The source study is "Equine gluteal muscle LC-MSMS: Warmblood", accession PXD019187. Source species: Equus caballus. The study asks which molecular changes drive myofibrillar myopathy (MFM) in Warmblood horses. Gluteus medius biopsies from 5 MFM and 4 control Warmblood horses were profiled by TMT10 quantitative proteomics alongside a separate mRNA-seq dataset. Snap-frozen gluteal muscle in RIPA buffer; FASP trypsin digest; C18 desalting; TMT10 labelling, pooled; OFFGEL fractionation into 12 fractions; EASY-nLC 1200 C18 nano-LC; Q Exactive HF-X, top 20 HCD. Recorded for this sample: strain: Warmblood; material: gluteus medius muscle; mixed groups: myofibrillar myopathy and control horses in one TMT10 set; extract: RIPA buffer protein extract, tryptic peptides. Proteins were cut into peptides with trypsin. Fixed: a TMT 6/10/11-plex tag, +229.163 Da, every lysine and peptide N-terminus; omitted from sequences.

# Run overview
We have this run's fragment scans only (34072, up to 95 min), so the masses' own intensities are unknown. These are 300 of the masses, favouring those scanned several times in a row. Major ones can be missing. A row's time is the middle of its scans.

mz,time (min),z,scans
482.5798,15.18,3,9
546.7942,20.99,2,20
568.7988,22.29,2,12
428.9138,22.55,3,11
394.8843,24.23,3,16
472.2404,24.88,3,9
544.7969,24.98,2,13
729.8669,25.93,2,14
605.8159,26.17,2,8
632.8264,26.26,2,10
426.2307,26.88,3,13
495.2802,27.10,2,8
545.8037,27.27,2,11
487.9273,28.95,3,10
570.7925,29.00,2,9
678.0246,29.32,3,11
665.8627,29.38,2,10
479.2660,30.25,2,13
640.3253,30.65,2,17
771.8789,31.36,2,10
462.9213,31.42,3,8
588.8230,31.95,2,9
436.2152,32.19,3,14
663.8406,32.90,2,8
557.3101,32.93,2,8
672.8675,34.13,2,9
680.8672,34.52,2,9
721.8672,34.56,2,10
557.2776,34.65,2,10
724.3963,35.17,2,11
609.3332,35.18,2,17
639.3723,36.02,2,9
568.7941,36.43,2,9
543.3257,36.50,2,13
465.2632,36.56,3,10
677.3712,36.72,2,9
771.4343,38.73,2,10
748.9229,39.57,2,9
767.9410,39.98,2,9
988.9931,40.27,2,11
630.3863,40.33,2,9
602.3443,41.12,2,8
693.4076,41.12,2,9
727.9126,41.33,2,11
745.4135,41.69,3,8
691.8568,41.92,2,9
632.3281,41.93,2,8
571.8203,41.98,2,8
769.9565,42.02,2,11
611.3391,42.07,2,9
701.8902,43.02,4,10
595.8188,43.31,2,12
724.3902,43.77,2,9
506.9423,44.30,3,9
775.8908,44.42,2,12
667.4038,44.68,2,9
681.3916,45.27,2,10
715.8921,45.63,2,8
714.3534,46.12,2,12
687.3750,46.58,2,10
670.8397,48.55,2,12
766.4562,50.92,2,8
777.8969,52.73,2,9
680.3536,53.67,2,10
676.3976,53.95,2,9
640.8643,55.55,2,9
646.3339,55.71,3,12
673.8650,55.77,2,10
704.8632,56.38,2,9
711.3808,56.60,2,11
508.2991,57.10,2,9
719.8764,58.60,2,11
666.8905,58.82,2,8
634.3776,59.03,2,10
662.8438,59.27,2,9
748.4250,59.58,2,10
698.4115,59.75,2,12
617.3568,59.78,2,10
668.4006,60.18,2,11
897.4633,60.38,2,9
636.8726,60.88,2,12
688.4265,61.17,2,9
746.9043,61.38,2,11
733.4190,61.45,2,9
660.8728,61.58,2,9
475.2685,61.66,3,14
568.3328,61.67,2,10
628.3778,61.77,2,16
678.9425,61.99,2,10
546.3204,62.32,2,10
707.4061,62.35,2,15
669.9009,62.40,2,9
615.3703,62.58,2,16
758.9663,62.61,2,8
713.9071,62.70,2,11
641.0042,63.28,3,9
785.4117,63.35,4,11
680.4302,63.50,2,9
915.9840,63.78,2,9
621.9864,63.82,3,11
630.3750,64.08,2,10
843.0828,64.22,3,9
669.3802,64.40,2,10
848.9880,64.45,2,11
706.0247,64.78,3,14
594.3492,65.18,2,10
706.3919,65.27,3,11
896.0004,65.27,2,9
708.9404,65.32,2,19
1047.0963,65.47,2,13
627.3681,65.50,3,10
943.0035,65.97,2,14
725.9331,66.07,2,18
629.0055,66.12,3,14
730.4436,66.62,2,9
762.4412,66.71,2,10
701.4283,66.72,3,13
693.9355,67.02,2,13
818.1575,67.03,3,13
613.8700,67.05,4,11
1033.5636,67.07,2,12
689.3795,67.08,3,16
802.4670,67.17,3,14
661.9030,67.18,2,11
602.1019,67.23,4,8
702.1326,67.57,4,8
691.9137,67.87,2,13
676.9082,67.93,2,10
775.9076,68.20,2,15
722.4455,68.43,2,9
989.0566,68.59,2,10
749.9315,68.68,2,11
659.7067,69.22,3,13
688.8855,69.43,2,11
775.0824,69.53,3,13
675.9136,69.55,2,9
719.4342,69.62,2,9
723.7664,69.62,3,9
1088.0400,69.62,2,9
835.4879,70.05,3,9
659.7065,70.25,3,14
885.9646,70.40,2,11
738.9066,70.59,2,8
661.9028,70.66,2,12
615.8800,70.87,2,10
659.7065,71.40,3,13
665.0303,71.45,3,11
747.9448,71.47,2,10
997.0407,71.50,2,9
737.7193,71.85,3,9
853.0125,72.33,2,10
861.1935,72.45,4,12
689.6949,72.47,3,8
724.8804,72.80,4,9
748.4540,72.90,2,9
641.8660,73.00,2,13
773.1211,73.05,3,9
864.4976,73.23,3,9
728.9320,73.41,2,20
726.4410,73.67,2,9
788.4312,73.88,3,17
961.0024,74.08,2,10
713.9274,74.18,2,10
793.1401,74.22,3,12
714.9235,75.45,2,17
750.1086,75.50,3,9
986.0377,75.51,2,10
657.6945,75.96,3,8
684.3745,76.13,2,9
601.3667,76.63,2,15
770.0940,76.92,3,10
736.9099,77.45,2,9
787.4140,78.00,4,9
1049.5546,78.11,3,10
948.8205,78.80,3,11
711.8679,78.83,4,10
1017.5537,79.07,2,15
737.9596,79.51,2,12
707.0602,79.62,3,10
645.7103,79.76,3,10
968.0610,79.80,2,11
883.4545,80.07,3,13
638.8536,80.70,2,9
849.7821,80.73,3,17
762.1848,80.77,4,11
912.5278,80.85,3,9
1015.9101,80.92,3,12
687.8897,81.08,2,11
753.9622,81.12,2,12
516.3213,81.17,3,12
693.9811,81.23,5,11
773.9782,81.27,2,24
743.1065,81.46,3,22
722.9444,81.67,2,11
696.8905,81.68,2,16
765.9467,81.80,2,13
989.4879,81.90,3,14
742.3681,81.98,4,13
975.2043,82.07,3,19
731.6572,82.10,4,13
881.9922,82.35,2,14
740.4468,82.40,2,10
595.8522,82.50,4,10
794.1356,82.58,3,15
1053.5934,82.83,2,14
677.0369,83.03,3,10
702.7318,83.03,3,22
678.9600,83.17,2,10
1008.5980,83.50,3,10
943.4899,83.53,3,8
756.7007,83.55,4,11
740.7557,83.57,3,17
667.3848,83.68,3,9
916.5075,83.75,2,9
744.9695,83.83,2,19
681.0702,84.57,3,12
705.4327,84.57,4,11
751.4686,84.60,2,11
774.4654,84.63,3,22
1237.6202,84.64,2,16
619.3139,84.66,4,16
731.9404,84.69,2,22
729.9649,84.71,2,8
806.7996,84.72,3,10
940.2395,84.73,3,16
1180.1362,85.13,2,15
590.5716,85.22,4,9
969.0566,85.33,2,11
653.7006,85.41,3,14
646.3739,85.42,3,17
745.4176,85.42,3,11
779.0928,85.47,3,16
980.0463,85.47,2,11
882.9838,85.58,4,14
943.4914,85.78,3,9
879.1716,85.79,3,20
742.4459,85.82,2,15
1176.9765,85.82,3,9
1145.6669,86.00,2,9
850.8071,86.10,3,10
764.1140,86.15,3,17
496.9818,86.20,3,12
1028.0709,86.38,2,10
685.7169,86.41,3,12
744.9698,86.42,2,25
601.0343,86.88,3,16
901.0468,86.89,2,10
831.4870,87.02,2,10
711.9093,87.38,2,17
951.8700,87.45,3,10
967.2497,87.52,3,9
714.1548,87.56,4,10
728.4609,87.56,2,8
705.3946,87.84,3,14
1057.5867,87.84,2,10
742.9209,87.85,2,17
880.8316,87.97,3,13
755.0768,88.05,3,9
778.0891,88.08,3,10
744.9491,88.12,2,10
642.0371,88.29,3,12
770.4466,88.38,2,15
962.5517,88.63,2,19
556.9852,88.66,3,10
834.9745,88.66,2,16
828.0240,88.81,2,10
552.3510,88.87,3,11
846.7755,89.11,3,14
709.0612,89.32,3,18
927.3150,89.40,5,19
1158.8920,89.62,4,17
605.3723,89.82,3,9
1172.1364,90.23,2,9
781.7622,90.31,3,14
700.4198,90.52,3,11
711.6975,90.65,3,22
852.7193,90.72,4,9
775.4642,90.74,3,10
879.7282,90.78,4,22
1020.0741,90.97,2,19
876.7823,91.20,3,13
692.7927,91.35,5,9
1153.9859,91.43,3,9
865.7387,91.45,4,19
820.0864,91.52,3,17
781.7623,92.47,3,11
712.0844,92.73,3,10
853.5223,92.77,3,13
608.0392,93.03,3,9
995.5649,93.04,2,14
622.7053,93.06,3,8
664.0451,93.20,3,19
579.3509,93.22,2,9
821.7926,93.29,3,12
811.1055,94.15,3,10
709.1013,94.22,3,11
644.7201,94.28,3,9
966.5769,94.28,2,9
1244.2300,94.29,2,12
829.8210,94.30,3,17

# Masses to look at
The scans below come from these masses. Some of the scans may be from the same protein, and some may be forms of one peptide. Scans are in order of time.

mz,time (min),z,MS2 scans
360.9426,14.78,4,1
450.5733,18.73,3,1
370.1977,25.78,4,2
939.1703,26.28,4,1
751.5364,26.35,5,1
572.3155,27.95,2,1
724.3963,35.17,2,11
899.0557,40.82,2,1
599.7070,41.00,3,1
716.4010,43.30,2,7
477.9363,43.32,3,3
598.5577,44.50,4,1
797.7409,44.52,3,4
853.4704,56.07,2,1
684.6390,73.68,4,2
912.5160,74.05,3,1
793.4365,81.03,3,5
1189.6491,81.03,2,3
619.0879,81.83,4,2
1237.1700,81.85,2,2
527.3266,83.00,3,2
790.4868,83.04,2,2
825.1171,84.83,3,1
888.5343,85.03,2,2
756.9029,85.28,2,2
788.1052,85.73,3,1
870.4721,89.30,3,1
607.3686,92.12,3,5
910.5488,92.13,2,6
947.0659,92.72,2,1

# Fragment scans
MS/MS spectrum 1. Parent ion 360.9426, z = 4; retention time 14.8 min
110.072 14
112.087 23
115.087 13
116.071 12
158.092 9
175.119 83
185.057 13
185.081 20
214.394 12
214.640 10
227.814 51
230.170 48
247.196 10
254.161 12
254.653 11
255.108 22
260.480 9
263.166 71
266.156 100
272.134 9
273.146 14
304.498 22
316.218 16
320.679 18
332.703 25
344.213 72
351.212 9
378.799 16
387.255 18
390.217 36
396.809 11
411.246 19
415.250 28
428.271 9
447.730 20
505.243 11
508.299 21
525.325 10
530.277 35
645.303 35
Interpretation: NADDDRPPRR
Confidence: secure
Other candidates: none found
Protein: Eukaryotic translation initiation factor 3 subunit A (EIF3A, A0A9L0TM71)
Annotation:
y(6)+++ 266.156
y(1) 175.119
b(1) 344.213
y(4)++ 263.166
y(5)+++ 227.814
cleaved tag 230.170
y(6)-NH3++ 390.217
b(4) 645.303
b(3) 530.277
b(2) 415.250
y(5)-NH3++ 332.703
immonium R-NH3 112.087
y(7)+++ 304.498
y(4)-NH3 508.299
y(7)-NH3++ 447.730
y(3)-NH3 411.246
a(2) 387.255
a(1) 316.218
internal RP 254.161
y(4)-NH3++ 254.653
y(8)-NH3++ 505.243
y(3)++ 214.640
y(4) 525.325
y(1)-NH3 158.092
internal RPP 351.212
y(3) 428.271
internal DR 272.134

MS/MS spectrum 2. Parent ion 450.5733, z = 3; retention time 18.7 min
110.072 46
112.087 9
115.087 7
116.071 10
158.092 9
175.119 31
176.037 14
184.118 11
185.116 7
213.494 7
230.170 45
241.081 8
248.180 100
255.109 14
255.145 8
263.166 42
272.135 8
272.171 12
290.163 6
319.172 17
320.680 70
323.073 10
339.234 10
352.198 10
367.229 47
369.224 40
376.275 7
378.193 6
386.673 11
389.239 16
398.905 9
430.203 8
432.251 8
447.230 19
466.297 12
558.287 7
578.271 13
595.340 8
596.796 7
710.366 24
Interpretation: HVEDDRPPR
Confidence: secure
Other candidates: none found
Protein: Eukaryotic translation initiation factor 3 subunit A (EIF3A, A0A9L0TM71)
Annotation:
y(5)++ 320.680
b(1) 367.229
immonium H 110.072
cleaved tag 230.170
y(4)++ 263.166
y(3) 369.224
y(1) 175.119
b(4) 710.366
y(2) 272.171
b(2) 466.297
b(1)++ 184.118
y(3)-NH3 352.198
a(1) 339.234
y(1)-NH3 158.092
immonium R-NH3 112.087
internal DR 272.135
y(2)-NH3 255.145
b(3) 595.340
y(3)++ 185.116
y(6)++ 378.193

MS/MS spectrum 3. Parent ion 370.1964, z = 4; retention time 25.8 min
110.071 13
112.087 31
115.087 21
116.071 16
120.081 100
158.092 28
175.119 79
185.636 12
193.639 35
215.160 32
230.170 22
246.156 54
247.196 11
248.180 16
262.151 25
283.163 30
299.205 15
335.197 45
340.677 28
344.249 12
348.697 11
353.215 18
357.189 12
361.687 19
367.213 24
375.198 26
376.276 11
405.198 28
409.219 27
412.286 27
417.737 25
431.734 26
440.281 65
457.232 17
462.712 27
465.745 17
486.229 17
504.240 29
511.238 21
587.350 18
Interpretation: RAPDEDRFSR
Confidence: secure
Other candidates: none found
Protein: Eukaryotic translation initiation factor 3 subunit A (EIF3A, A0A9L0TM71)
Annotation:
immonium F 120.081
y(1) 175.119
b(2)-NH3 440.281
b(4)++ 335.197
b(1)++ 193.639
immonium R-NH3 112.087
y(4)++ 283.163
y(6)++ 405.198
y(1)-NH3 158.092
y(5)++ 340.677
y(3) 409.219
y(7)++ 462.712
y(2) 262.151
cleaved tag 230.170
y(8)++ 511.238
b(6)++ 457.232
b(7)+++ 357.189

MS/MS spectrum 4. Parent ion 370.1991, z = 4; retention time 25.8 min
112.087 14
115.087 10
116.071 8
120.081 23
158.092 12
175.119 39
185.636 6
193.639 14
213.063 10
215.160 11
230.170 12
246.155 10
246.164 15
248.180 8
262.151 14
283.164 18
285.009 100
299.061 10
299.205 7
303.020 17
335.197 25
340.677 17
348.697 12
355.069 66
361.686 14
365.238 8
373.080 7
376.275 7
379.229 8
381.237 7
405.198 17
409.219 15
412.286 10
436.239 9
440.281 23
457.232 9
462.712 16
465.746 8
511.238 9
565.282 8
Same precursor as scan 3 and at about the same time. Recurring here: scan 3's y(1), y(2), y(3), y(4)++, y(5)++, y(6)++, y(7)++ and y(8)++.
Interpretation: RAPDEDRFSR
Confidence: secure
Other candidates: none found
Protein: Eukaryotic translation initiation factor 3 subunit A (EIF3A, A0A9L0TM71)
Annotation:
y(1) 175.119
b(4)++ 335.197
immonium F 120.081
b(2)-NH3 440.281
y(4)++ 283.164
y(6)++ 405.198
y(5)++ 340.677
y(7)++ 462.712
y(3) 409.219
y(2) 262.151
b(1)++ 193.639
immonium R-NH3 112.087
y(1)-NH3 158.092
cleaved tag 230.170
b(6)++ 457.232
y(8)++ 511.238

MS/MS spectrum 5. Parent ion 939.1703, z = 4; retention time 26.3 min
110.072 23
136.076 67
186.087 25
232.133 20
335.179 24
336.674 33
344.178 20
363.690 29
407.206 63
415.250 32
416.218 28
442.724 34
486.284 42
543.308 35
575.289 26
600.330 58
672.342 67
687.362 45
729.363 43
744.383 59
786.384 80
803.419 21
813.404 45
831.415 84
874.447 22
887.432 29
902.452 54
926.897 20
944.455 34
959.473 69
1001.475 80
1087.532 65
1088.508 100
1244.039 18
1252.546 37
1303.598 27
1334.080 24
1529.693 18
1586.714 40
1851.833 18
Interpretation: GQAGGSGSAGQYGSDQQHHQGPESQSGGTGGPGGQTGR
Confidence: secure
Other candidates: none found
Protein: a variant or close relative of Myozenin 1 (MYOZ1, F6YGN8)
Annotation:
y(13) 1088.508
b(8) 831.415
y(12) 1001.475
y(9) 786.384
b(10) 959.473
y(7) 672.342
immonium Y 136.076
b(11) 1087.532
b(7) 744.383
b(5) 600.330
b(9) 902.452
b(6) 687.362
b(8)-H2O 813.404
y(8) 729.363
b(3) 486.284
y(18) 1586.714
y(26)++ 1252.546
b(4) 543.308
y(11) 944.455
y(7)++ 336.674
b(2) 415.250
y(10) 887.432
y(15) 1303.598
y(6) 575.289
internal GQ 186.087
y(27)++ 1334.080
immonium H 110.072
a(8) 803.419
y(20) 1851.833
y(26)-NH3++ 1244.039
y(17) 1529.693

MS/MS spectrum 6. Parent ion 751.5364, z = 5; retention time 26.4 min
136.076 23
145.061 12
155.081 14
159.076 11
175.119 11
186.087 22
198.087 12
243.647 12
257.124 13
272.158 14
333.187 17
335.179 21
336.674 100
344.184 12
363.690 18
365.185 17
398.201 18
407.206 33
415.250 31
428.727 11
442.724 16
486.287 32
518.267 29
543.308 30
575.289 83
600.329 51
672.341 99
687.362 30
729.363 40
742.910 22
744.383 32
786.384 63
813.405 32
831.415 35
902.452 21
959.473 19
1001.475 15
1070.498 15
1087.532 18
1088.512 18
Same neutral mass as scan 5, in a different charge state and at about the same time. The peaks in common include that scan's b(11), y(6), y(7), y(7)++, y(8), y(9), y(12) and y(13).
Interpretation: GQAGGSGSAGQYGSDQQHHQGPESQSGGTGGPGGQTGR
Confidence: secure
Other candidates: none found
Protein: a variant or close relative of Myozenin 1 (MYOZ1, F6YGN8)
Annotation:
y(7)++ 336.674
y(7) 672.341
y(6) 575.289
y(9) 786.384
b(5) 600.329
y(8) 729.363
b(8) 831.415
b(7) 744.383
b(8)-H2O 813.405
b(3) 486.287
b(2) 415.250
b(6) 687.362
b(4) 543.308
y(5) 518.267
immonium Y 136.076
internal GQ 186.087
b(9) 902.452
b(10) 959.473
y(13) 1088.512
b(11) 1087.532
y(3) 333.187
y(8)++ 365.185
b(11)-NH3 1070.498
y(12) 1001.475
internal GP 155.081
internal QQ 257.124
internal GS 145.061
y(1) 175.119
internal SA 159.076

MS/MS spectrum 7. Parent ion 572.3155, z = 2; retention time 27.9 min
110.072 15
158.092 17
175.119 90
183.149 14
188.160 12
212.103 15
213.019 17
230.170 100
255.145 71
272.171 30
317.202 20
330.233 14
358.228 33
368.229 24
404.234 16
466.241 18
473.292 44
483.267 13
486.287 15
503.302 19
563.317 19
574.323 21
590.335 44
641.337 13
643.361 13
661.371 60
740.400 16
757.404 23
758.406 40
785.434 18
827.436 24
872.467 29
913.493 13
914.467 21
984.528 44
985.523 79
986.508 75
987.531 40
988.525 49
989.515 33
Interpretation: SSVSAPNPR
Confidence: secure
Other candidates: none found
Protein: Valine--tRNA ligase (VARS1, F6UXK2)
Annotation:
cleaved tag 230.170
y(1) 175.119
y(2)-NH3 255.145
b(5) 661.371
b(4) 590.335
y(2) 272.171
b(7) 872.467
y(8) 827.436
b(1) 317.202
precursor-H2O++ 563.317
b(3) 503.302
y(4)-NH3 466.241
y(1)-NH3 158.092
b(2) 404.234
y(7) 740.400
internal PN 212.103
y(6) 641.337
b(5)-H2O 643.361
y(4) 483.267

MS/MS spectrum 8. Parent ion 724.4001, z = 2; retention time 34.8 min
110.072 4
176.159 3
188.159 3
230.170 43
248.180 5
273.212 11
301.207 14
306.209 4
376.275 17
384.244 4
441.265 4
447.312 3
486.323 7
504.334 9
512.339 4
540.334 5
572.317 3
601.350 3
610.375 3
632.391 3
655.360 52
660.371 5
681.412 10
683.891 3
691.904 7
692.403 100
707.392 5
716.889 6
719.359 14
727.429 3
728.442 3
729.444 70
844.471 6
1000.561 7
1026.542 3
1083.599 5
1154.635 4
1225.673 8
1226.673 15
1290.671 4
Interpretation: AM(ox)GVDPQQK
Confidence: secure
Other candidates: none found
Protein: Myozenin 1 (MYOZ1, F6YGN8)
Annotation:
precursor-CH4SO++ 692.403
y(4) 729.444
b(5)-CH4SO 655.360
cleaved tag 230.170
y(1) 376.275
b(1) 301.207
b(5) 719.359
a(1) 273.212
y(2) 504.334
y(2)-H2O 486.323
y(7) 1000.561
y(5) 844.471
y(8)-CH4SO 1083.599
b(4)-CH4SO 540.334
b(2)-CH4SO 384.244
b(3)-CH4SO 441.265
y(3) 632.391

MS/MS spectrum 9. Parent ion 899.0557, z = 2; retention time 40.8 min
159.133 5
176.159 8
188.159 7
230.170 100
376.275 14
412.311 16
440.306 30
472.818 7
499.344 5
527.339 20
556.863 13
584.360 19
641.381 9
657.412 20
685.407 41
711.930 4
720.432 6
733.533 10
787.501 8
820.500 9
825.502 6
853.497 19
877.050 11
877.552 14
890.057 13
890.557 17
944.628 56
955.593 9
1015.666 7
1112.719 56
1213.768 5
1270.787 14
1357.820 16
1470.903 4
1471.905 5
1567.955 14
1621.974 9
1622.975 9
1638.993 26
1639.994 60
Interpretation: PLSGTPAPNKK
Confidence: secure
Other candidates: none found
Protein: Myozenin 1 (MYOZ1, F6YGN8)
Annotation:
cleaved tag 230.170
y(6) 1112.719
y(4) 944.628
b(5) 685.407
b(2) 440.306
a(5) 657.412
b(3) 527.339
b(4) 584.360
b(7) 853.497
precursor-NH3++ 890.557
a(2) 412.311
y(9) 1357.820
y(1) 376.275
y(8) 1270.787
precursor-H2O++ 890.057
y(6)++ 556.863
y(2) 733.533
y(5) 1015.666
a(7) 825.502
y(7) 1213.768
y(10) iso1 1471.905
a(3) 499.344
y(10) 1470.903

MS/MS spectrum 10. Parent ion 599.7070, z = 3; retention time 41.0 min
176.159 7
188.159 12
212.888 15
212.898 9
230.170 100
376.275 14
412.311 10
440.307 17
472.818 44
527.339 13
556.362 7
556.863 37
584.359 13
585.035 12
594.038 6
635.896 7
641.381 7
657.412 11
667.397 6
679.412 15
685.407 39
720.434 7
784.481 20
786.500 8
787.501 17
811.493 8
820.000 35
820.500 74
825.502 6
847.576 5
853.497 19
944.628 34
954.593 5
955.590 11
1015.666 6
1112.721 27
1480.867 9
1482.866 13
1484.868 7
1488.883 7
Same neutral mass as scan 9, at another charge and at about the same time. Shared peaks include scan 9's b(4), b(5), b(7), y(1), y(4), y(5), y(6) and y(6)++.
Interpretation: PLSGTPAPNKK
Confidence: secure
Other candidates: none found
Protein: Myozenin 1 (MYOZ1, F6YGN8)
Annotation:
cleaved tag 230.170
y(4)++ 472.818
b(5) 685.407
y(6)++ 556.863
y(4) 944.628
y(6) 1112.721
b(7) 853.497
b(2) 440.307
y(9)++ 679.412
y(1) 376.275
b(3) 527.339
b(4) 584.359
a(5) 657.412
a(2) 412.311
a(4) 556.362
y(8)++ 635.896
y(5) 1015.666
precursor-NH3+++ 594.038
b(5)-H2O 667.397
a(7) 825.502
y(3) 847.576

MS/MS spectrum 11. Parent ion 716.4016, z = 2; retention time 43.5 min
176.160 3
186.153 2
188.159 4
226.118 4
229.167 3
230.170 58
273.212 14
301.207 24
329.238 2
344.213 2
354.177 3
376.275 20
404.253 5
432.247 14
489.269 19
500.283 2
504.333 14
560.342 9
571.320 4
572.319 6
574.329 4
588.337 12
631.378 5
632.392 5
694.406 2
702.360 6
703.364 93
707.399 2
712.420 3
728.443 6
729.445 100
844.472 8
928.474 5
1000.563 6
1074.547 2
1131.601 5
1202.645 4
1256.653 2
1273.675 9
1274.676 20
Against scan 8, the neutral mass is about 16.00 Da lighter. Shared peaks include scan 8's b(1), y(1), y(2), y(3), y(4), y(5) and y(7). Moved by the same mass: scan 8's b(5) to 703.364.
Interpretation: AMGVDPQQK
Confidence: secure
Other candidates: none found
Protein: Myozenin 1 (MYOZ1, F6YGN8)
Annotation:
y(4) 729.445
b(5) 703.364
cleaved tag 230.170
b(1) 301.207
y(1) 376.275
b(3) 489.269
a(1) 273.212
y(2) 504.333
b(2) 432.247
b(4) 588.337
a(4) 560.342
y(5) 844.472
y(7) 1000.563
a(2) 404.253
y(3) 632.392
y(8) 1131.601
b(7) 928.474
internal PQ 226.118
y(4)-NH3 712.420
internal PQQ 354.177
precursor-H2O++ 707.399

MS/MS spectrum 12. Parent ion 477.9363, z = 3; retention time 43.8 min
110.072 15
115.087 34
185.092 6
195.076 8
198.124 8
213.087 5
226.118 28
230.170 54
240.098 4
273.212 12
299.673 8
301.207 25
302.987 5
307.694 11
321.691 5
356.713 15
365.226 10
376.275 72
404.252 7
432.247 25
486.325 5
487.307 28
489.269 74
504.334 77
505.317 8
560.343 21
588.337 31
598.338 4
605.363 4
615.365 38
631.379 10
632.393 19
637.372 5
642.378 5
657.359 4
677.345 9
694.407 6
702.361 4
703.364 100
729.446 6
Same neutral mass as scan 11, in a different charge state and at about the same time. The peaks in common include scan 11's b(2), b(3), b(4), b(5), y(1), y(2), y(3) and y(4).
Interpretation: AMGVDPQQK
Confidence: secure
Other candidates: none found
Protein: Myozenin 1 (MYOZ1, F6YGN8)
Annotation:
b(5) 703.364
y(2) 504.334
b(3) 489.269
y(1) 376.275
cleaved tag 230.170
y(3)-NH3 615.365
b(4) 588.337
y(2)-NH3 487.307
internal PQ 226.118
b(1) 301.207
b(2) 432.247
a(4) 560.343
y(3) 632.393
y(4)-NH3++ 356.713
a(1) 273.212
y(4)++ 365.226
internal PQ-CO 198.124
a(2) 404.252
internal DP-CO 185.092
y(4) 729.446
y(2)-H2O 486.325
internal DP 213.087

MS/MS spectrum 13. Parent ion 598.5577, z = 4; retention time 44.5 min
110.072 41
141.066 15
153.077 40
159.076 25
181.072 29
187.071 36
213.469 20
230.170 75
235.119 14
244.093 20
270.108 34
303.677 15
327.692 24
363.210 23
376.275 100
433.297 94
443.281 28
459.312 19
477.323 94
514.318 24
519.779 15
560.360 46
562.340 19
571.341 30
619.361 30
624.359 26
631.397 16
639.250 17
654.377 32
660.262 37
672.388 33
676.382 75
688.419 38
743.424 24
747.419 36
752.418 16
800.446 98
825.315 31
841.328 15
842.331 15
Interpretation: GGVAGTAGVGETGTGDQAGGEGK
Confidence: secure
Other candidates: none found
Protein: Myozenin 1 (MYOZ1, F6YGN8)
Annotation:
y(1) 376.275
b(8) 800.446
y(2) 433.297
cleaved tag 230.170
y(5) 676.382
internal GE 187.071
y(6) 747.419
b(6) 672.388
b(6)-H2O 654.377
y(4) 619.361
b(5) 571.341
b(3) 443.281
internal GT 159.076
b(4) 514.318
b(7) 743.424
internal DQ 244.093
y(3) 562.340
internal GT-H2O 141.066

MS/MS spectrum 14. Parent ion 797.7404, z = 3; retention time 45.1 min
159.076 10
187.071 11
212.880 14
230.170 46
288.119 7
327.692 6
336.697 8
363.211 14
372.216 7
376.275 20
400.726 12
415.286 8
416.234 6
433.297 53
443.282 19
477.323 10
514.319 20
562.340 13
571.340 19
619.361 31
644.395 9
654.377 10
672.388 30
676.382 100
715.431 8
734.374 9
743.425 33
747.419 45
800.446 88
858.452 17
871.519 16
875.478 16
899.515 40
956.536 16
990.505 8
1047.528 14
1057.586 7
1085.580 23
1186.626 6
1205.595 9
Same neutral mass as scan 13, in a different charge state. Shared peaks include that scan's b(7), b(8), y(1), y(2), y(3), y(4), y(5) and y(6).
Interpretation: GGVAGTAGVGETGTGDQAGGEGK
Confidence: secure
Other candidates: none found
Protein: Myozenin 1 (MYOZ1, F6YGN8)
Annotation:
y(5) 676.382
b(8) 800.446
y(2) 433.297
cleaved tag 230.170
y(6) 747.419
b(9) 899.515
b(7) 743.425
y(4) 619.361
b(6) 672.388
b(11) 1085.580
y(1) 376.275
b(4) 514.319
b(3) 443.282
b(5) 571.340
y(7)-NH3 858.452
y(7) 875.478
a(9) 871.519
b(10) 956.536
y(9) 1047.528
y(3) 562.340
internal GE 187.071
internal GT 159.076
b(6)-H2O 654.377
y(11) 1205.595
a(6) 644.395
a(3) 415.286
y(8) 990.505
a(7) 715.431
a(11) 1057.586
internal GET 288.119
b(12) 1186.626

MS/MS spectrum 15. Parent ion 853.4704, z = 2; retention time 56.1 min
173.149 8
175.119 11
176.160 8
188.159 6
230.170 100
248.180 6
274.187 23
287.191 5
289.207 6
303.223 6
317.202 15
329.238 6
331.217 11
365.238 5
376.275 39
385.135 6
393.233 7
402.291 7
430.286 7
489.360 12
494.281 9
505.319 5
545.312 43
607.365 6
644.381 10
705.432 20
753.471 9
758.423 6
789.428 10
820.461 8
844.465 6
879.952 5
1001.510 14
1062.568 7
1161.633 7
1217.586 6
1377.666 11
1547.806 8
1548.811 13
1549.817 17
Interpretation: SLDVNQDSELK
Confidence: secure
Other candidates: none found
Protein: Protein S100-A13 (S100A13, F6YZ13)
Annotation:
cleaved tag 230.170
b(3) 545.312
y(1) 376.275
y(4) 705.432
b(1) 317.202
b(7) 1001.510
y(2) 489.360
b(4) 644.381
y(5) 820.461
y(7) 1062.568
y(8) 1161.633
b(2) 430.286
a(2) 402.291
b(5) 758.423
b(9) 1217.586
a(1) 289.207
precursor-H2O++ 844.465

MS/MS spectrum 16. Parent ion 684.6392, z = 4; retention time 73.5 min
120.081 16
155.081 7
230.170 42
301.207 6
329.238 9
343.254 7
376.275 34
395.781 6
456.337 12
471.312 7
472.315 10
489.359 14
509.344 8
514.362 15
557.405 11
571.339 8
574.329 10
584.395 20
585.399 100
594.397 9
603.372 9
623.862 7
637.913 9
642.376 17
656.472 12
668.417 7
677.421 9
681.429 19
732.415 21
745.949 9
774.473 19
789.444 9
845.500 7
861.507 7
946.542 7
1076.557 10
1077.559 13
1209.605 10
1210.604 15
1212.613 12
Interpretation: LIM(ox)ELTGGGQESSGLNLGKK
Confidence: secure
Other candidates: none found
Protein: Myozenin 1 (MYOZ1, F6YGN8)
Annotation:
cleaved tag 230.170
y(1) 376.275
b(4) 732.415
y(9)++ 681.429
b(2) 456.337
y(8)++ 637.913
y(7)++ 594.397
y(10)++ 745.949
b(3) 603.372
y(5)++ 509.344
b(5) 845.500
b(6) 946.542
b(1) 343.254
b(4)-CH4SO 668.417
y(3)++ 395.781
Likely also present: VANGAFTGEISPGMIK/3 at m/z 684.05, with y(2) 489.359, b(4) 571.339, b(5) 642.376, y(4) 677.421, y(5) 774.473, b(6) 789.444, y(6) 861.507, b(9) 1076.557

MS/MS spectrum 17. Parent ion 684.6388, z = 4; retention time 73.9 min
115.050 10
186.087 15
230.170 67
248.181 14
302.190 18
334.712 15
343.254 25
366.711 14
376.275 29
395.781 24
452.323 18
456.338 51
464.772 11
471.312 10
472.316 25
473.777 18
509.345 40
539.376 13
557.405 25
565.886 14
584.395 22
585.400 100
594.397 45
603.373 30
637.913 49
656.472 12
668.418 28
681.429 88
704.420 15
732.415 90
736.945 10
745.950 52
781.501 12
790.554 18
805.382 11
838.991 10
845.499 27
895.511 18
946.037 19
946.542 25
The same precursor as scan 16 and at about the same time. Recurring here: that scan's b(6), y(1), y(3)++, y(5)++, y(7)++, y(8)++, y(9)++ and y(10)++.
Interpretation: LIM(ox)ELTGGGQESSGLNLGKK
Confidence: secure
Other candidates: none found
Protein: Myozenin 1 (MYOZ1, F6YGN8)
Annotation:
b(4) 732.415
y(9)++ 681.429
cleaved tag 230.170
y(10)++ 745.950
b(2) 456.338
y(8)++ 637.913
y(7)++ 594.397
y(5)++ 509.345
b(3) 603.373
y(1) 376.275
b(4)-CH4SO 668.418
b(5) 845.499
b(1) 343.254
b(6) 946.542
y(3)++ 395.781
y(15)++ 946.037
y(14)++ 895.511
y(3) 790.554
y(4)++ 452.323
a(4) 704.420
internal GQ 186.087
y(6)++ 565.886
b(3)-CH4SO 539.376
b(5)-CH4SO 781.501
y(10)-H2O++ 736.945
internal GG 115.050

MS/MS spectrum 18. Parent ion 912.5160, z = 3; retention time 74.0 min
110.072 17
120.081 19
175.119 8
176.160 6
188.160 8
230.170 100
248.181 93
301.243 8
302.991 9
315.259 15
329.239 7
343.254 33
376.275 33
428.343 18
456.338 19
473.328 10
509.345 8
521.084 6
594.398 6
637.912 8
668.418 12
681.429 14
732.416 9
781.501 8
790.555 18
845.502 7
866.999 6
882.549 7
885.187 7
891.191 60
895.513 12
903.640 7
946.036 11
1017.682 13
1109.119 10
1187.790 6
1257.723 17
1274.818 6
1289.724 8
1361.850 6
The same neutral mass as scan 17, in a different charge state and at about the same time. Recurring here: that scan's y(1), y(3), y(5)++, y(7)++, y(8)++, y(9)++, y(14)++ and y(15)++.
Interpretation: LIM(ox)ELTGGGQESSGLNLGKK
Confidence: secure
Other candidates: none found
Protein: Myozenin 1 (MYOZ1, F6YGN8)
Annotation:
cleaved tag 230.170
precursor-CH4SO+++ 891.191
b(1) 343.254
y(1) 376.275
b(2) 456.338
a(2) 428.343
y(3) 790.555
a(1) 315.259
y(9)++ 681.429
y(5) 1017.682
y(14)++ 895.513
b(4)-CH4SO 668.418
y(15)++ 946.036
b(4) 732.416
b(5)-CH4SO 781.501
y(5)++ 509.345
y(8)++ 637.912
b(5) 845.502
b(6)-CH4SO 882.549
y(4) 903.640
y(8) 1274.818
y(7) 1187.790
y(9) 1361.850
y(7)++ 594.398
y(13)++ 866.999

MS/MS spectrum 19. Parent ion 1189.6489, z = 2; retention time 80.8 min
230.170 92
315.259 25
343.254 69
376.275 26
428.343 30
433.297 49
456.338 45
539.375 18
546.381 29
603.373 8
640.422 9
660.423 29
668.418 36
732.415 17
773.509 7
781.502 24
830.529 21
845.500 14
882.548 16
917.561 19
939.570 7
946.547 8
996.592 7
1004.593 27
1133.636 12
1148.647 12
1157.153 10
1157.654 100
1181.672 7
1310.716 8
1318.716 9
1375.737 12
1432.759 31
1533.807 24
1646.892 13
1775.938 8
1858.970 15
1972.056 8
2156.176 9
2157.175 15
Relative to scan 17, the neutral mass is about 357.24 Da lighter. Recurring here: that scan's b(1), b(2), b(3), b(4), b(5), b(6) and y(1).
Interpretation: LIM(ox)ELTGGGQESSGLNLGK
Confidence: secure
Other candidates: none found
Protein: Myozenin 1 (MYOZ1, F6YGN8)
Annotation:
precursor-CH4SO++ 1157.654
cleaved tag 230.170
b(1) 343.254
y(2) 433.297
b(2) 456.338
b(4)-CH4SO 668.418
y(13) 1432.759
a(2) 428.343
y(4) 660.423
y(3) 546.381
y(8) 1004.593
y(1) 376.275
a(1) 315.259
b(5)-CH4SO 781.502
y(14) 1533.807
y(6) 830.529
y(7) 917.561
b(3)-CH4SO 539.375
b(4) 732.415
b(6)-CH4SO 882.548
y(17)-CH4SO 1858.970
b(5) 845.500
y(15) 1646.892
y(12) 1375.737
y(9) 1133.636
y(11) 1318.716
b(11)-CH4SO 1310.716
b(3) 603.373
y(16) 1775.938
b(6) 946.547
y(18)-CH4SO 1972.056
b(10)-CH4SO 1181.672
y(5) 773.509
b(7)-CH4SO 939.570
b(8)-CH4SO 996.592

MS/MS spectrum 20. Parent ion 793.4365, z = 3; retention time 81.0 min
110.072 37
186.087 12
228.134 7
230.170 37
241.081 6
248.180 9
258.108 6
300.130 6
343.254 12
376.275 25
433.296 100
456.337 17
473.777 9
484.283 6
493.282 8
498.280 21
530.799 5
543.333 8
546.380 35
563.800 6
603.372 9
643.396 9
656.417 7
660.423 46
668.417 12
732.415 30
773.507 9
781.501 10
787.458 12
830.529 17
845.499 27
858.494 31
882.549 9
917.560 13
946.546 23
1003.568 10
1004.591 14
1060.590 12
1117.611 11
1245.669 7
Same neutral mass as scan 19, at another charge and at about the same time. Shared peaks include scan 19's y(1), y(2), y(3), y(4), y(5), y(6), y(7) and y(8).
Interpretation: LIM(ox)ELTGGGQESSGLNLGK
Confidence: secure
Other candidates: none found
Protein: Myozenin 1 (MYOZ1, F6YGN8)
Annotation:
y(2) 433.296
y(4) 660.423
cleaved tag 230.170
y(3) 546.380
b(4) 732.415
b(5) 845.499
y(1) 376.275
b(6) 946.546
y(6) 830.529
b(2) 456.337
y(8) 1004.591
y(7) 917.560
b(1) 343.254
b(4)-CH4SO 668.417
b(8) 1060.590
internal GQ 186.087
b(9) 1117.611
b(5)-CH4SO 781.501
b(7) 1003.568
b(3) 603.372
y(4)-NH3 643.396
b(6)-CH4SO 882.549
y(5) 773.507
b(10) 1245.669
internal LN 228.134
internal QE 258.108
internal GGGQ 300.130

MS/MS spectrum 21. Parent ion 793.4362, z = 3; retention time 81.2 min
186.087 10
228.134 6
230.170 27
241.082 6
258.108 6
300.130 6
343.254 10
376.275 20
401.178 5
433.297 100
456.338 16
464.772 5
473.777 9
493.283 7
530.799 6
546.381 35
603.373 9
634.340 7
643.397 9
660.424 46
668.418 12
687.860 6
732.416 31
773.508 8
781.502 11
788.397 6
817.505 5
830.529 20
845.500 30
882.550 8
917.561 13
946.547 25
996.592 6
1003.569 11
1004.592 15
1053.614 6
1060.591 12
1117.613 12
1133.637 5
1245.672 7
Same precursor as scan 20 and at about the same time. Recurring here: scan 20's y(1), y(2), y(3), y(4), y(5), y(6), y(7) and y(8).
Interpretation: LIM(ox)ELTGGGQESSGLNLGK
Confidence: secure
Other candidates: none found
Protein: Myozenin 1 (MYOZ1, F6YGN8)
Annotation:
y(2) 433.297
y(4) 660.424
y(3) 546.381
b(4) 732.416
b(5) 845.500
cleaved tag 230.170
b(6) 946.547
y(1) 376.275
y(6) 830.529
b(2) 456.338
y(8) 1004.592
y(7) 917.561
b(8) 1060.591
b(4)-CH4SO 668.418
b(9) 1117.613
b(7) 1003.569
b(5)-CH4SO 781.502
b(1) 343.254
internal GQ 186.087
b(3) 603.373
y(4)-NH3 643.397
b(6)-CH4SO 882.550
y(5) 773.508
b(10) 1245.672
internal LN 228.134
internal QE 258.108
b(9)-CH4SO 1053.614
b(8)-CH4SO 996.592
internal GGGQ 300.130
a(5) 817.505
y(9) 1133.637

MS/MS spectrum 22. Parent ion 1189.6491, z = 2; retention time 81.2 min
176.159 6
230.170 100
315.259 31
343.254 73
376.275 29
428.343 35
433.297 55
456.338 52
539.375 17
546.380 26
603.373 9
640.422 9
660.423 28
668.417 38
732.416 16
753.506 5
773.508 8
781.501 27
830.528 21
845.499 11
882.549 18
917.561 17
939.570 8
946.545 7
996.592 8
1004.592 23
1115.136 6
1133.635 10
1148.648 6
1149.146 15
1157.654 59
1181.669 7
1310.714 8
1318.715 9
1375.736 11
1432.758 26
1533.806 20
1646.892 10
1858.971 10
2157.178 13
The same precursor as scan 19 and at about the same time. Shared peaks include that scan's y(7), y(8), y(9), y(11), y(12), y(13), y(14) and y(15).
Interpretation: LIM(ox)ELTGGGQESSGLNLGK
Confidence: secure
Other candidates: none found
Protein: Myozenin 1 (MYOZ1, F6YGN8)
Annotation:
cleaved tag 230.170
b(1) 343.254
precursor-CH4SO++ 1157.654
y(2) 433.297
b(2) 456.338
b(4)-CH4SO 668.417
a(2) 428.343
a(1) 315.259
y(1) 376.275
y(4) 660.423
b(5)-CH4SO 781.501
y(13) 1432.758
y(3) 546.380
y(8) 1004.592
y(6) 830.528
y(14) 1533.806
b(6)-CH4SO 882.549
b(3)-CH4SO 539.375
y(7) 917.561
b(4) 732.416
b(5) 845.499
y(12) 1375.736
y(17)-CH4SO 1858.971
y(9) 1133.635
y(15) 1646.892
b(3) 603.373
y(11) 1318.715
b(11)-CH4SO 1310.714
y(5) 773.508
b(8)-CH4SO 996.592
b(7)-CH4SO 939.570
b(10)-CH4SO 1181.669
b(6) 946.545

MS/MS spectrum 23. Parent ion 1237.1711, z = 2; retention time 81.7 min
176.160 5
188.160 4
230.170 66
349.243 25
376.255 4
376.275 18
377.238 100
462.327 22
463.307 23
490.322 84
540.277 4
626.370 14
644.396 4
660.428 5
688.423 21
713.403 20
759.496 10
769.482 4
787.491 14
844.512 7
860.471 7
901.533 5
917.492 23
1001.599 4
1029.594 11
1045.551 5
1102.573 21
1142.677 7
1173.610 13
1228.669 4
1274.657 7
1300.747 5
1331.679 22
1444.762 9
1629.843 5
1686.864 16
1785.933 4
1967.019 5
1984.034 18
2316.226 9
Interpretation: FLPTVGGQLGTAGQGFSYSK
Confidence: secure
Other candidates: none found
Protein: Myozenin 1 (MYOZ1, F6YGN8)
Annotation:
b(1) 377.238
b(2) 490.322
cleaved tag 230.170
a(1) 349.243
y(6) 917.492
y(2) 463.307
y(11) 1331.679
a(2) 462.327
b(4) 688.423
y(8) 1102.573
y(4) 713.403
y(1) 376.275
y(18) 1984.034
y(15) 1686.864
b(5) 787.491
y(3) 626.370
y(9) 1173.610
b(8) 1029.594
a(5) 759.496
y(12) 1444.762
b(9) 1142.677
b(6) 844.512
y(5) 860.471
y(10) 1274.657
b(7) 901.533
a(4) 660.428
y(14) 1629.843
y(7) 1045.551
y(18)-NH3 1967.019
b(11) 1300.747
b(5)-H2O 769.482
y(16) 1785.933
internal PTVGGQ 540.277
precursor-NH3++ 1228.669
a(8) 1001.599

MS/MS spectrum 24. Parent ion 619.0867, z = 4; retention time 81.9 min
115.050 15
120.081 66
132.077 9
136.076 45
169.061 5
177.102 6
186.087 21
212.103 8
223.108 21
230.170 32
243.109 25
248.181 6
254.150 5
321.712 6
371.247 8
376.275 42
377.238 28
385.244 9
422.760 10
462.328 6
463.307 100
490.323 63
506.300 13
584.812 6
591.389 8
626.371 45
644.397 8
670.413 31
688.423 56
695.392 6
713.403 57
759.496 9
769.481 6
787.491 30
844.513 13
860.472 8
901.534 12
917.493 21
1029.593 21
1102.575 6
Same neutral mass as scan 23, at another charge and at about the same time. Recurring here: that scan's b(8), y(1), y(2), y(3), y(4), y(5), y(6) and y(8).
Interpretation: FLPTVGGQLGTAGQGFSYSK
Confidence: secure
Other candidates: none found
Protein: Myozenin 1 (MYOZ1, F6YGN8)
Annotation:
y(2) 463.307
immonium F 120.081
b(2) 490.323
y(4) 713.403
b(4) 688.423
y(3) 626.371
immonium Y 136.076
y(1) 376.275
cleaved tag 230.170
b(4)-H2O 670.413
b(5) 787.491
b(1) 377.238
internal GGQ 243.109
y(6) 917.493
b(8) 1029.593
internal GQ 186.087
internal GG 115.050
b(6) 844.513
b(7) 901.534
a(5) 759.496
y(5) 860.472
a(2) 462.328
y(8) 1102.575
y(4)-H2O 695.392
b(5)-H2O 769.481

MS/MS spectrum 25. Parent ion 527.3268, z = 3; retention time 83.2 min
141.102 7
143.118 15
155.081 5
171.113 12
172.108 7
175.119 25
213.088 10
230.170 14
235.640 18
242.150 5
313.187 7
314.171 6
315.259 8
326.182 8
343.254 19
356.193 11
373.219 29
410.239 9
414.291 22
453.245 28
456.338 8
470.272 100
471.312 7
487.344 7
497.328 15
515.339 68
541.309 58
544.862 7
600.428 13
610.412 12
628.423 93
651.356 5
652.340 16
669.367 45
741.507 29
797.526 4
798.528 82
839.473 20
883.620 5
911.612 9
Interpretation: LATLLGLQAPPTR
Confidence: secure
Other candidates: none found
Protein: Eukaryotic translation initiation factor 3 subunit A (EIF3A, A0A9L0TM71)
Annotation:
y(4) 470.272
b(4) 628.423
b(6) 798.528
b(3) 515.339
y(5) 541.309
y(6) 669.367
y(3) 373.219
b(5) 741.507
y(4)-NH3 453.245
y(1) 175.119
b(2) 414.291
y(8) 839.473
b(1) 343.254
y(4)++ 235.640
y(6)-NH3 652.340
internal LG-CO 143.118
b(3)-H2O 497.328
cleaved tag 230.170
a(4) 600.428
internal LG 171.113
b(4)-H2O 610.412
y(3)-NH3 356.193
b(7) 911.612
internal LQAP 410.239
a(1) 315.259
y(6)-H2O++ 326.182
a(3) 487.344
internal LQA 313.187
internal LQ 242.150
a(7) 883.620
y(6)-H2O 651.356

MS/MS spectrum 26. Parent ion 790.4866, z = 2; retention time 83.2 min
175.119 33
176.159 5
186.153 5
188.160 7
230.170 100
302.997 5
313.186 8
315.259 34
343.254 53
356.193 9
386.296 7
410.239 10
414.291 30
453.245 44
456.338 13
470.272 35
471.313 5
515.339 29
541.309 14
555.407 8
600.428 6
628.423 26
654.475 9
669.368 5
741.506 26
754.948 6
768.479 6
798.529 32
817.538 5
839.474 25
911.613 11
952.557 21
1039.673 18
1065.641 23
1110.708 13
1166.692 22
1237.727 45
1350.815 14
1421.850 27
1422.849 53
Same neutral mass as scan 25, at another charge and at about the same time. Recurring here: that scan's b(5), b(6), b(7), y(1), y(4), y(5), y(6) and y(8).
Interpretation: LATLLGLQAPPTR
Confidence: secure
Other candidates: none found
Protein: Eukaryotic translation initiation factor 3 subunit A (EIF3A, A0A9L0TM71)
Annotation:
cleaved tag 230.170
b(1) 343.254
y(12) 1237.727
y(4)-NH3 453.245
y(4) 470.272
a(1) 315.259
y(1) 175.119
b(6) 798.529
b(2) 414.291
b(3) 515.339
b(4) 628.423
b(5) 741.506
y(8) 839.474
y(10) 1065.641
y(11) 1166.692
y(9) 952.557
b(8) 1039.673
y(5) 541.309
b(9) 1110.708
b(7) 911.613
internal LQAP 410.239
y(3)-NH3 356.193
internal LQA 313.186
a(2) 386.296
a(4) 600.428
y(6) 669.368

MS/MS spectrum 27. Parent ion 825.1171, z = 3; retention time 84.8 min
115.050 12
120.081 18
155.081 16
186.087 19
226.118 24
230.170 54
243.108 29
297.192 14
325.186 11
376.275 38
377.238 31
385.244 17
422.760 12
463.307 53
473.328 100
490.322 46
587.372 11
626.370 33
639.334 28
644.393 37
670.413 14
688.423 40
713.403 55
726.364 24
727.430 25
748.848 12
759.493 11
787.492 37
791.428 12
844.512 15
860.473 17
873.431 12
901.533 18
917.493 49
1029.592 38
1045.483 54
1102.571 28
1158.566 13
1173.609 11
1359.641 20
The same neutral mass as scan 23, at another charge, but 3 min later. Shared peaks include scan 23's y(1), y(2), y(3), y(4), y(5), y(6), y(8) and y(9).
Interpretation: FLPTVGGQLGTAGQGFSYSK
Confidence: secure
Other candidates: none found
Protein: Myozenin 1 (MYOZ1, F6YGN8)
Annotation:
y(4) 713.403
cleaved tag 230.170
y(2) 463.307
y(6) 917.493
b(2) 490.322
b(4) 688.423
y(1) 376.275
b(8) 1029.592
b(5) 787.492
y(3) 626.370
b(1) 377.238
internal GGQ 243.108
y(8) 1102.571
internal GQ 186.087
b(7) 901.533
immonium F 120.081
y(5) 860.473
b(6) 844.512
b(4)-H2O 670.413
internal GG 115.050
y(9) 1173.609
a(5) 759.493
b(3) 587.372
Likely also present: FFDSFGDLSNPGAVM(ox)GNPK/3 at m/z 825.41, with y(2) 473.328, b(3) 639.334, y(4) 644.393, b(4) 726.364, y(5) 791.428, b(5) 873.431, b(7) 1045.483, b(8) 1158.566, b(10) 1359.641

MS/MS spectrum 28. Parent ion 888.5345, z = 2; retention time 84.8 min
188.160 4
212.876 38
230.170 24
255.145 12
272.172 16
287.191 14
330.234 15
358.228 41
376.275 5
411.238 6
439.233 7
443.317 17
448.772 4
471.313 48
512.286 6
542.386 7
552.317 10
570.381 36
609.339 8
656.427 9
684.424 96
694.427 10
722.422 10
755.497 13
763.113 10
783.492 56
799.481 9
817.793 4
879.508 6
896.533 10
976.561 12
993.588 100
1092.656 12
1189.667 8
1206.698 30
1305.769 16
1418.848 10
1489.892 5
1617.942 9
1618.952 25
Interpretation: GALVNVPPPFLGLPR
Confidence: secure
Other candidates: none found
Protein: Valine--tRNA ligase (VARS1, F6UXK2)
Annotation:
y(9) 993.588
b(5) 684.424
b(6) 783.492
b(3) 471.313
b(2) 358.228
b(4) 570.381
y(11) 1206.698
cleaved tag 230.170
a(3) 443.317
y(12) 1305.769
y(2) 272.172
a(2) 330.234
b(1) 287.191
a(6) 755.497
y(9)-NH3 976.561
y(2)-NH3 255.145
y(10) 1092.656
y(8) 896.533
y(13) 1418.848
internal PPPFL 552.317
a(5) 656.427
y(7) 799.481
internal PPPFLG 609.339
y(11)-NH3 1189.667
internal PPPF 439.233
a(4) 542.386
y(8)-NH3 879.508
internal PPFLG 512.286
y(14) 1489.892
y(8)++ 448.772

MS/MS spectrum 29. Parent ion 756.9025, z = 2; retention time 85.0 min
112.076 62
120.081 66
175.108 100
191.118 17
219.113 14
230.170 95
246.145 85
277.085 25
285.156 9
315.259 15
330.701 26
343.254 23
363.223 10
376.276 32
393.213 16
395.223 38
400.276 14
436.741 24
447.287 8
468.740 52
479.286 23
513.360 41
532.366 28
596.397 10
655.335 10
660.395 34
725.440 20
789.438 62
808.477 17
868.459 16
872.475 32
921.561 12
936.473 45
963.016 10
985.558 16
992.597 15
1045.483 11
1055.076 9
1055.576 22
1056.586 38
Interpretation: LGLM(ox)EM(ox)IAFAR
Confidence: secure
Other candidates: none found
Protein: Glycerol-3-phosphate dehydrogenase [NAD(+)] (GPD1L, A0A9L0TFA7)
Annotation:
cleaved tag 230.170
immonium F 120.081
b(5) 789.438
b(6) 936.473
b(3) 513.360
b(4) 660.395
b(6)-CH4SO 872.475
b(1) 343.254
b(5)-CH4SO 725.440
b(7)-CH4SO 985.558
a(1) 315.259
b(2) 400.276
b(4)-CH4SO 596.397

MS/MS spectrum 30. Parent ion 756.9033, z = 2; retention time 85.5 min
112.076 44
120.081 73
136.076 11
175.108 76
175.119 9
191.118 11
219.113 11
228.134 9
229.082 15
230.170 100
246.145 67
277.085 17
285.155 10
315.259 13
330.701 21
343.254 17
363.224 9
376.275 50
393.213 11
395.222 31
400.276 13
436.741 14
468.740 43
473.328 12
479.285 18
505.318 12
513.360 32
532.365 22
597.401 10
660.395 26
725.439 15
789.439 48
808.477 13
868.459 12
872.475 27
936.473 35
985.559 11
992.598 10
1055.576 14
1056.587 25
The same precursor as scan 29 and at about the same time. Recurring here: scan 29's b(1), b(2), b(3), b(4), b(5) and b(6).
Interpretation: LGLM(ox)EM(ox)IAFAR
Confidence: secure
Other candidates: none found
Protein: Glycerol-3-phosphate dehydrogenase [NAD(+)] (GPD1L, A0A9L0TFA7)
Annotation:
cleaved tag 230.170
immonium F 120.081
b(5) 789.439
b(6) 936.473
b(3) 513.360
b(6)-CH4SO 872.475
b(4) 660.395
b(1) 343.254
b(5)-CH4SO 725.439
b(2) 400.276
a(1) 315.259
b(7)-CH4SO 985.559
y(1) 175.119

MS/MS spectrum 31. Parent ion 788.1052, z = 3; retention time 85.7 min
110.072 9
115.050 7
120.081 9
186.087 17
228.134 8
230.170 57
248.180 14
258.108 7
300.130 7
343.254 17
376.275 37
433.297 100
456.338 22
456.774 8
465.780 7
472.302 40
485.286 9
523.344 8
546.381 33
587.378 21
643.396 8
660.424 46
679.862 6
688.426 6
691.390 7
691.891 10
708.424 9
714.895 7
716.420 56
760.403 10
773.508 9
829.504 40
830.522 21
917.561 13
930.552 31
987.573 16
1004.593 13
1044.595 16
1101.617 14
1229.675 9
Compared with scan 19, this peptide measures about 15.99 Da lighter. Recurring here: that scan's y(1), y(2), y(3), y(4), y(5), y(6), y(7) and y(8). Shifted by that mass: scan 19's b(3) to 587.378, b(4) to 716.420, b(5) to 829.504, b(6) to 930.552.
Interpretation: LIMELTGGGQESSGLNLGK
Confidence: secure
Other candidates: none found
Protein: Myozenin 1 (MYOZ1, F6YGN8)
Annotation:
y(2) 433.297
cleaved tag 230.170
b(4) 716.420
y(4) 660.424
b(5) 829.504
y(1) 376.275
y(3) 546.381
b(6) 930.552
b(2) 456.338
b(3) 587.378
y(6) 830.522
b(1) 343.254
internal GQ 186.087
b(8) 1044.595
b(7) 987.573
b(9) 1101.617
y(8) 1004.593
y(7) 917.561
y(5) 773.508
b(10) 1229.675
internal LN 228.134
y(4)-NH3 643.396
internal GG 115.050
internal QE 258.108
internal GGGQ 300.130
y(12)-NH3++ 679.862
a(4) 688.426

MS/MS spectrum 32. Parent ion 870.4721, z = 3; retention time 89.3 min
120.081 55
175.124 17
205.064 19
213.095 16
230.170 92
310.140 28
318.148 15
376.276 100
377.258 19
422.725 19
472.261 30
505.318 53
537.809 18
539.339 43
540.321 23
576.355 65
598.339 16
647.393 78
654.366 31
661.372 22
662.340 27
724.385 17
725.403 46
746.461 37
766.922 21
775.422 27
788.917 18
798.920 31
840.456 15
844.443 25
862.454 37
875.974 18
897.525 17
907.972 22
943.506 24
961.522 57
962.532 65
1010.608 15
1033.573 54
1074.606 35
Interpretation: M(ox)GIDISVLM(ox)GANIASEVAAEK
Confidence: secure
Other candidates: none found
Protein: Glycerol-3-phosphate dehydrogenase [NAD(+)] (GPD1L, A0A9L0TFA7)
Annotation:
y(1) 376.276
cleaved tag 230.170
y(4) 647.393
y(3) 576.355
y(7) 962.532
b(7) 961.522
y(8) 1033.573
y(2) 505.318
b(6) 862.454
y(5) 746.461
b(8) 1074.606
b(5) 775.422
b(4) 662.340
b(6)-H2O 844.443
b(7)-H2O 943.506
internal M(ox)G 205.064
b(7)-CH4SO 897.525
b(4)-CH4SO 598.339
internal LM(ox)G 318.148
b(8)-CH4SO 1010.608

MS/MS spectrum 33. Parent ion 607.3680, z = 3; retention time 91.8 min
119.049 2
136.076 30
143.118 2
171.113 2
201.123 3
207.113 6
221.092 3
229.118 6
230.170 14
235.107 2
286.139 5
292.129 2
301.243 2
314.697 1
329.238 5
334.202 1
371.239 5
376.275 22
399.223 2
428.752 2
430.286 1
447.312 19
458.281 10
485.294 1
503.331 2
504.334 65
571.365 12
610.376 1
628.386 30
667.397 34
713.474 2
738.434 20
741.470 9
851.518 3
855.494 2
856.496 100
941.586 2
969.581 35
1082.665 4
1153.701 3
Interpretation: VELGIDLLAYGAK
Confidence: secure
Other candidates: none found
Protein: Myozenin 1 (MYOZ1, F6YGN8)
Annotation:
b(6) 856.496
y(3) 504.334
b(7) 969.581
y(4) 667.397
b(4) 628.386
immonium Y 136.076
y(1) 376.275
y(5) 738.434
y(2) 447.312
cleaved tag 230.170
b(3) 571.365
b(2) 458.281
b(5) 741.470
internal AY-CO 207.113
internal ID 229.118
internal GID 286.139
b(1) 329.238
b(8) 1082.665
b(9) 1153.701
internal ID-CO 201.123
y(6) 851.518
internal YG 221.092
a(1) 301.243
a(7) 941.586
internal AYG 292.129
a(5) 713.474
internal AY 235.107
internal LGID 399.223
internal LG 171.113
internal LG-CO 143.118
b(4)-H2O 610.376
y(4)++ 334.202
a(2) 430.286

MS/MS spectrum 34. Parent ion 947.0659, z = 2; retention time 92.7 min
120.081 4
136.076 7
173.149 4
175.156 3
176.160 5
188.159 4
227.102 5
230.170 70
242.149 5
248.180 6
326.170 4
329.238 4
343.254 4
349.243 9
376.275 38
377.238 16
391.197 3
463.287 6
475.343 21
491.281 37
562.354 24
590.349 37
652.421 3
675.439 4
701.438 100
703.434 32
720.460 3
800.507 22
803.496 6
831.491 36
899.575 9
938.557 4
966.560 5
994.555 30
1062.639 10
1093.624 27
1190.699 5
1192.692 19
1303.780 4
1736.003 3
Interpretation: FNVLQYVVPEVK
Confidence: secure
Other candidates: none found
Protein: Eukaryotic translation initiation factor 3 subunit A (EIF3A, A0A9L0TM71)
Annotation:
y(4) 701.438
cleaved tag 230.170
y(1) 376.275
b(3) 590.349
b(2) 491.281
b(5) 831.491
b(4) 703.434
b(6) 994.555
b(7) 1093.624
a(3) 562.354
y(5) 800.507
y(2) 475.343
b(8) 1192.692
b(1) 377.238
y(7) 1062.639
y(6) 899.575
a(1) 349.243
immonium Y 136.076
a(5) 803.496
a(2) 463.287
y(8) 1190.699
internal PE 227.102
internal LQ 242.149
a(6) 966.560
y(9) 1303.780
internal VPE 326.170
a(4) 675.439
precursor-NH3++ 938.557
immonium F 120.081
internal QYV 391.197

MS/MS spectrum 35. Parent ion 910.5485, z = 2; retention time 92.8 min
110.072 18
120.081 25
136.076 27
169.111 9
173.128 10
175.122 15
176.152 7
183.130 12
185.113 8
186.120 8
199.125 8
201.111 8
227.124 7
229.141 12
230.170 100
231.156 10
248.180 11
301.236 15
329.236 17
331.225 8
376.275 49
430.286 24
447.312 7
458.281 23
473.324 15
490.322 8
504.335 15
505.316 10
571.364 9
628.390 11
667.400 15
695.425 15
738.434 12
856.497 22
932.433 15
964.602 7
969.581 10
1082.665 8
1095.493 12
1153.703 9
Same neutral mass as scan 33, at another charge. Recurring here: that scan's b(7), b(8), b(9), y(1), y(2), y(3), y(4) and y(5).
Interpretation: VELGIDLLAYGAK
Confidence: secure
Other candidates: none found
Protein: Myozenin 1 (MYOZ1, F6YGN8)
Annotation:
cleaved tag 230.170
y(1) 376.275
immonium Y 136.076
a(2) 430.286
b(2) 458.281
b(6) 856.497
b(1) 329.236
y(3) 504.335
y(4) 667.400
y(5) 738.434
b(4) 628.390
b(7) 969.581
b(3) 571.364
b(9) 1153.703
b(8) 1082.665
y(2) 447.312
y(7) 964.602

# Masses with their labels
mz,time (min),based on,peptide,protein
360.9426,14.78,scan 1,NADDDRPPRR,EIF3A
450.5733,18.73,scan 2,HVEDDRPPR,EIF3A
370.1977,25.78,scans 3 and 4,RAPDEDRFSR,EIF3A
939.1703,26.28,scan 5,GQAGGSGSAGQYGSDQQHHQGPESQSGGTGGPGGQTGR,a variant or close relative of MYOZ1
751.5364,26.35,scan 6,GQAGGSGSAGQYGSDQQHHQGPESQSGGTGGPGGQTGR,a variant or close relative of MYOZ1
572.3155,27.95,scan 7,SSVSAPNPR,VARS1
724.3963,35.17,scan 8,AM(ox)GVDPQQK,MYOZ1
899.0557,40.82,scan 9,PLSGTPAPNKK,MYOZ1
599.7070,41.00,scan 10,PLSGTPAPNKK,MYOZ1
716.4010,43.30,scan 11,AMGVDPQQK,MYOZ1
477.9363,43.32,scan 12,AMGVDPQQK,MYOZ1
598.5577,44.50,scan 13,GGVAGTAGVGETGTGDQAGGEGK,MYOZ1
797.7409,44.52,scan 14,GGVAGTAGVGETGTGDQAGGEGK,MYOZ1
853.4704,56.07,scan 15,SLDVNQDSELK,S100A13
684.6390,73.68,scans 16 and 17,LIM(ox)ELTGGGQESSGLNLGKK,MYOZ1
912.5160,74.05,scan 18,LIM(ox)ELTGGGQESSGLNLGKK,MYOZ1
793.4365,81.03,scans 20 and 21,LIM(ox)ELTGGGQESSGLNLGK,MYOZ1
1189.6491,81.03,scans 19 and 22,LIM(ox)ELTGGGQESSGLNLGK,MYOZ1
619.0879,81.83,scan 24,FLPTVGGQLGTAGQGFSYSK,MYOZ1
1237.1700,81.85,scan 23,FLPTVGGQLGTAGQGFSYSK,MYOZ1
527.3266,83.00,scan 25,LATLLGLQAPPTR,EIF3A
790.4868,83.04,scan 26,LATLLGLQAPPTR,EIF3A
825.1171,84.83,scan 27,FLPTVGGQLGTAGQGFSYSK,MYOZ1
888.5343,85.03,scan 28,GALVNVPPPFLGLPR,VARS1
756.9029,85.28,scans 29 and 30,LGLM(ox)EM(ox)IAFAR,GPD1L
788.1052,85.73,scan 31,LIMELTGGGQESSGLNLGK,MYOZ1
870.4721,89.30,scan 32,M(ox)GIDISVLM(ox)GANIASEVAAEK,GPD1L
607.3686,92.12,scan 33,VELGIDLLAYGAK,MYOZ1
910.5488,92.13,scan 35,VELGIDLLAYGAK,MYOZ1
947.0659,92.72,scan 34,FNVLQYVVPEVK,EIF3A

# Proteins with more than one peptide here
- Scans 1, 2, 3, 4, 25, 26 and 34: 5 peptides of Eukaryotic translation initiation factor 3 subunit A (EIF3A, A0A9L0TM71). These scans cover residues 355-367, 377-388, 970-979, 991-1000 and 1011-1019 of its 1381 residues.
- Scans 5, 6, 8, 9, 10, 11, 12, 13, 14, 16, 17, 18, 19, 20, 21, 22, 23, 24, 27, 31, 33 and 35: 8 peptides of Myozenin 1 (MYOZ1, F6YGN8) or of its close relatives.
- Scans 7 and 28: 2 peptides of Valine--tRNA ligase (VARS1, F6UXK2). These scans cover residues 327-335 and 620-634 of its 1265 residues.
- Scans 29, 30 and 32: 2 peptides of Glycerol-3-phosphate dehydrogenase [NAD(+)] (GPD1L, A0A9L0TFA7). These scans cover residues 142-162 and 232-242 of its 351 residues.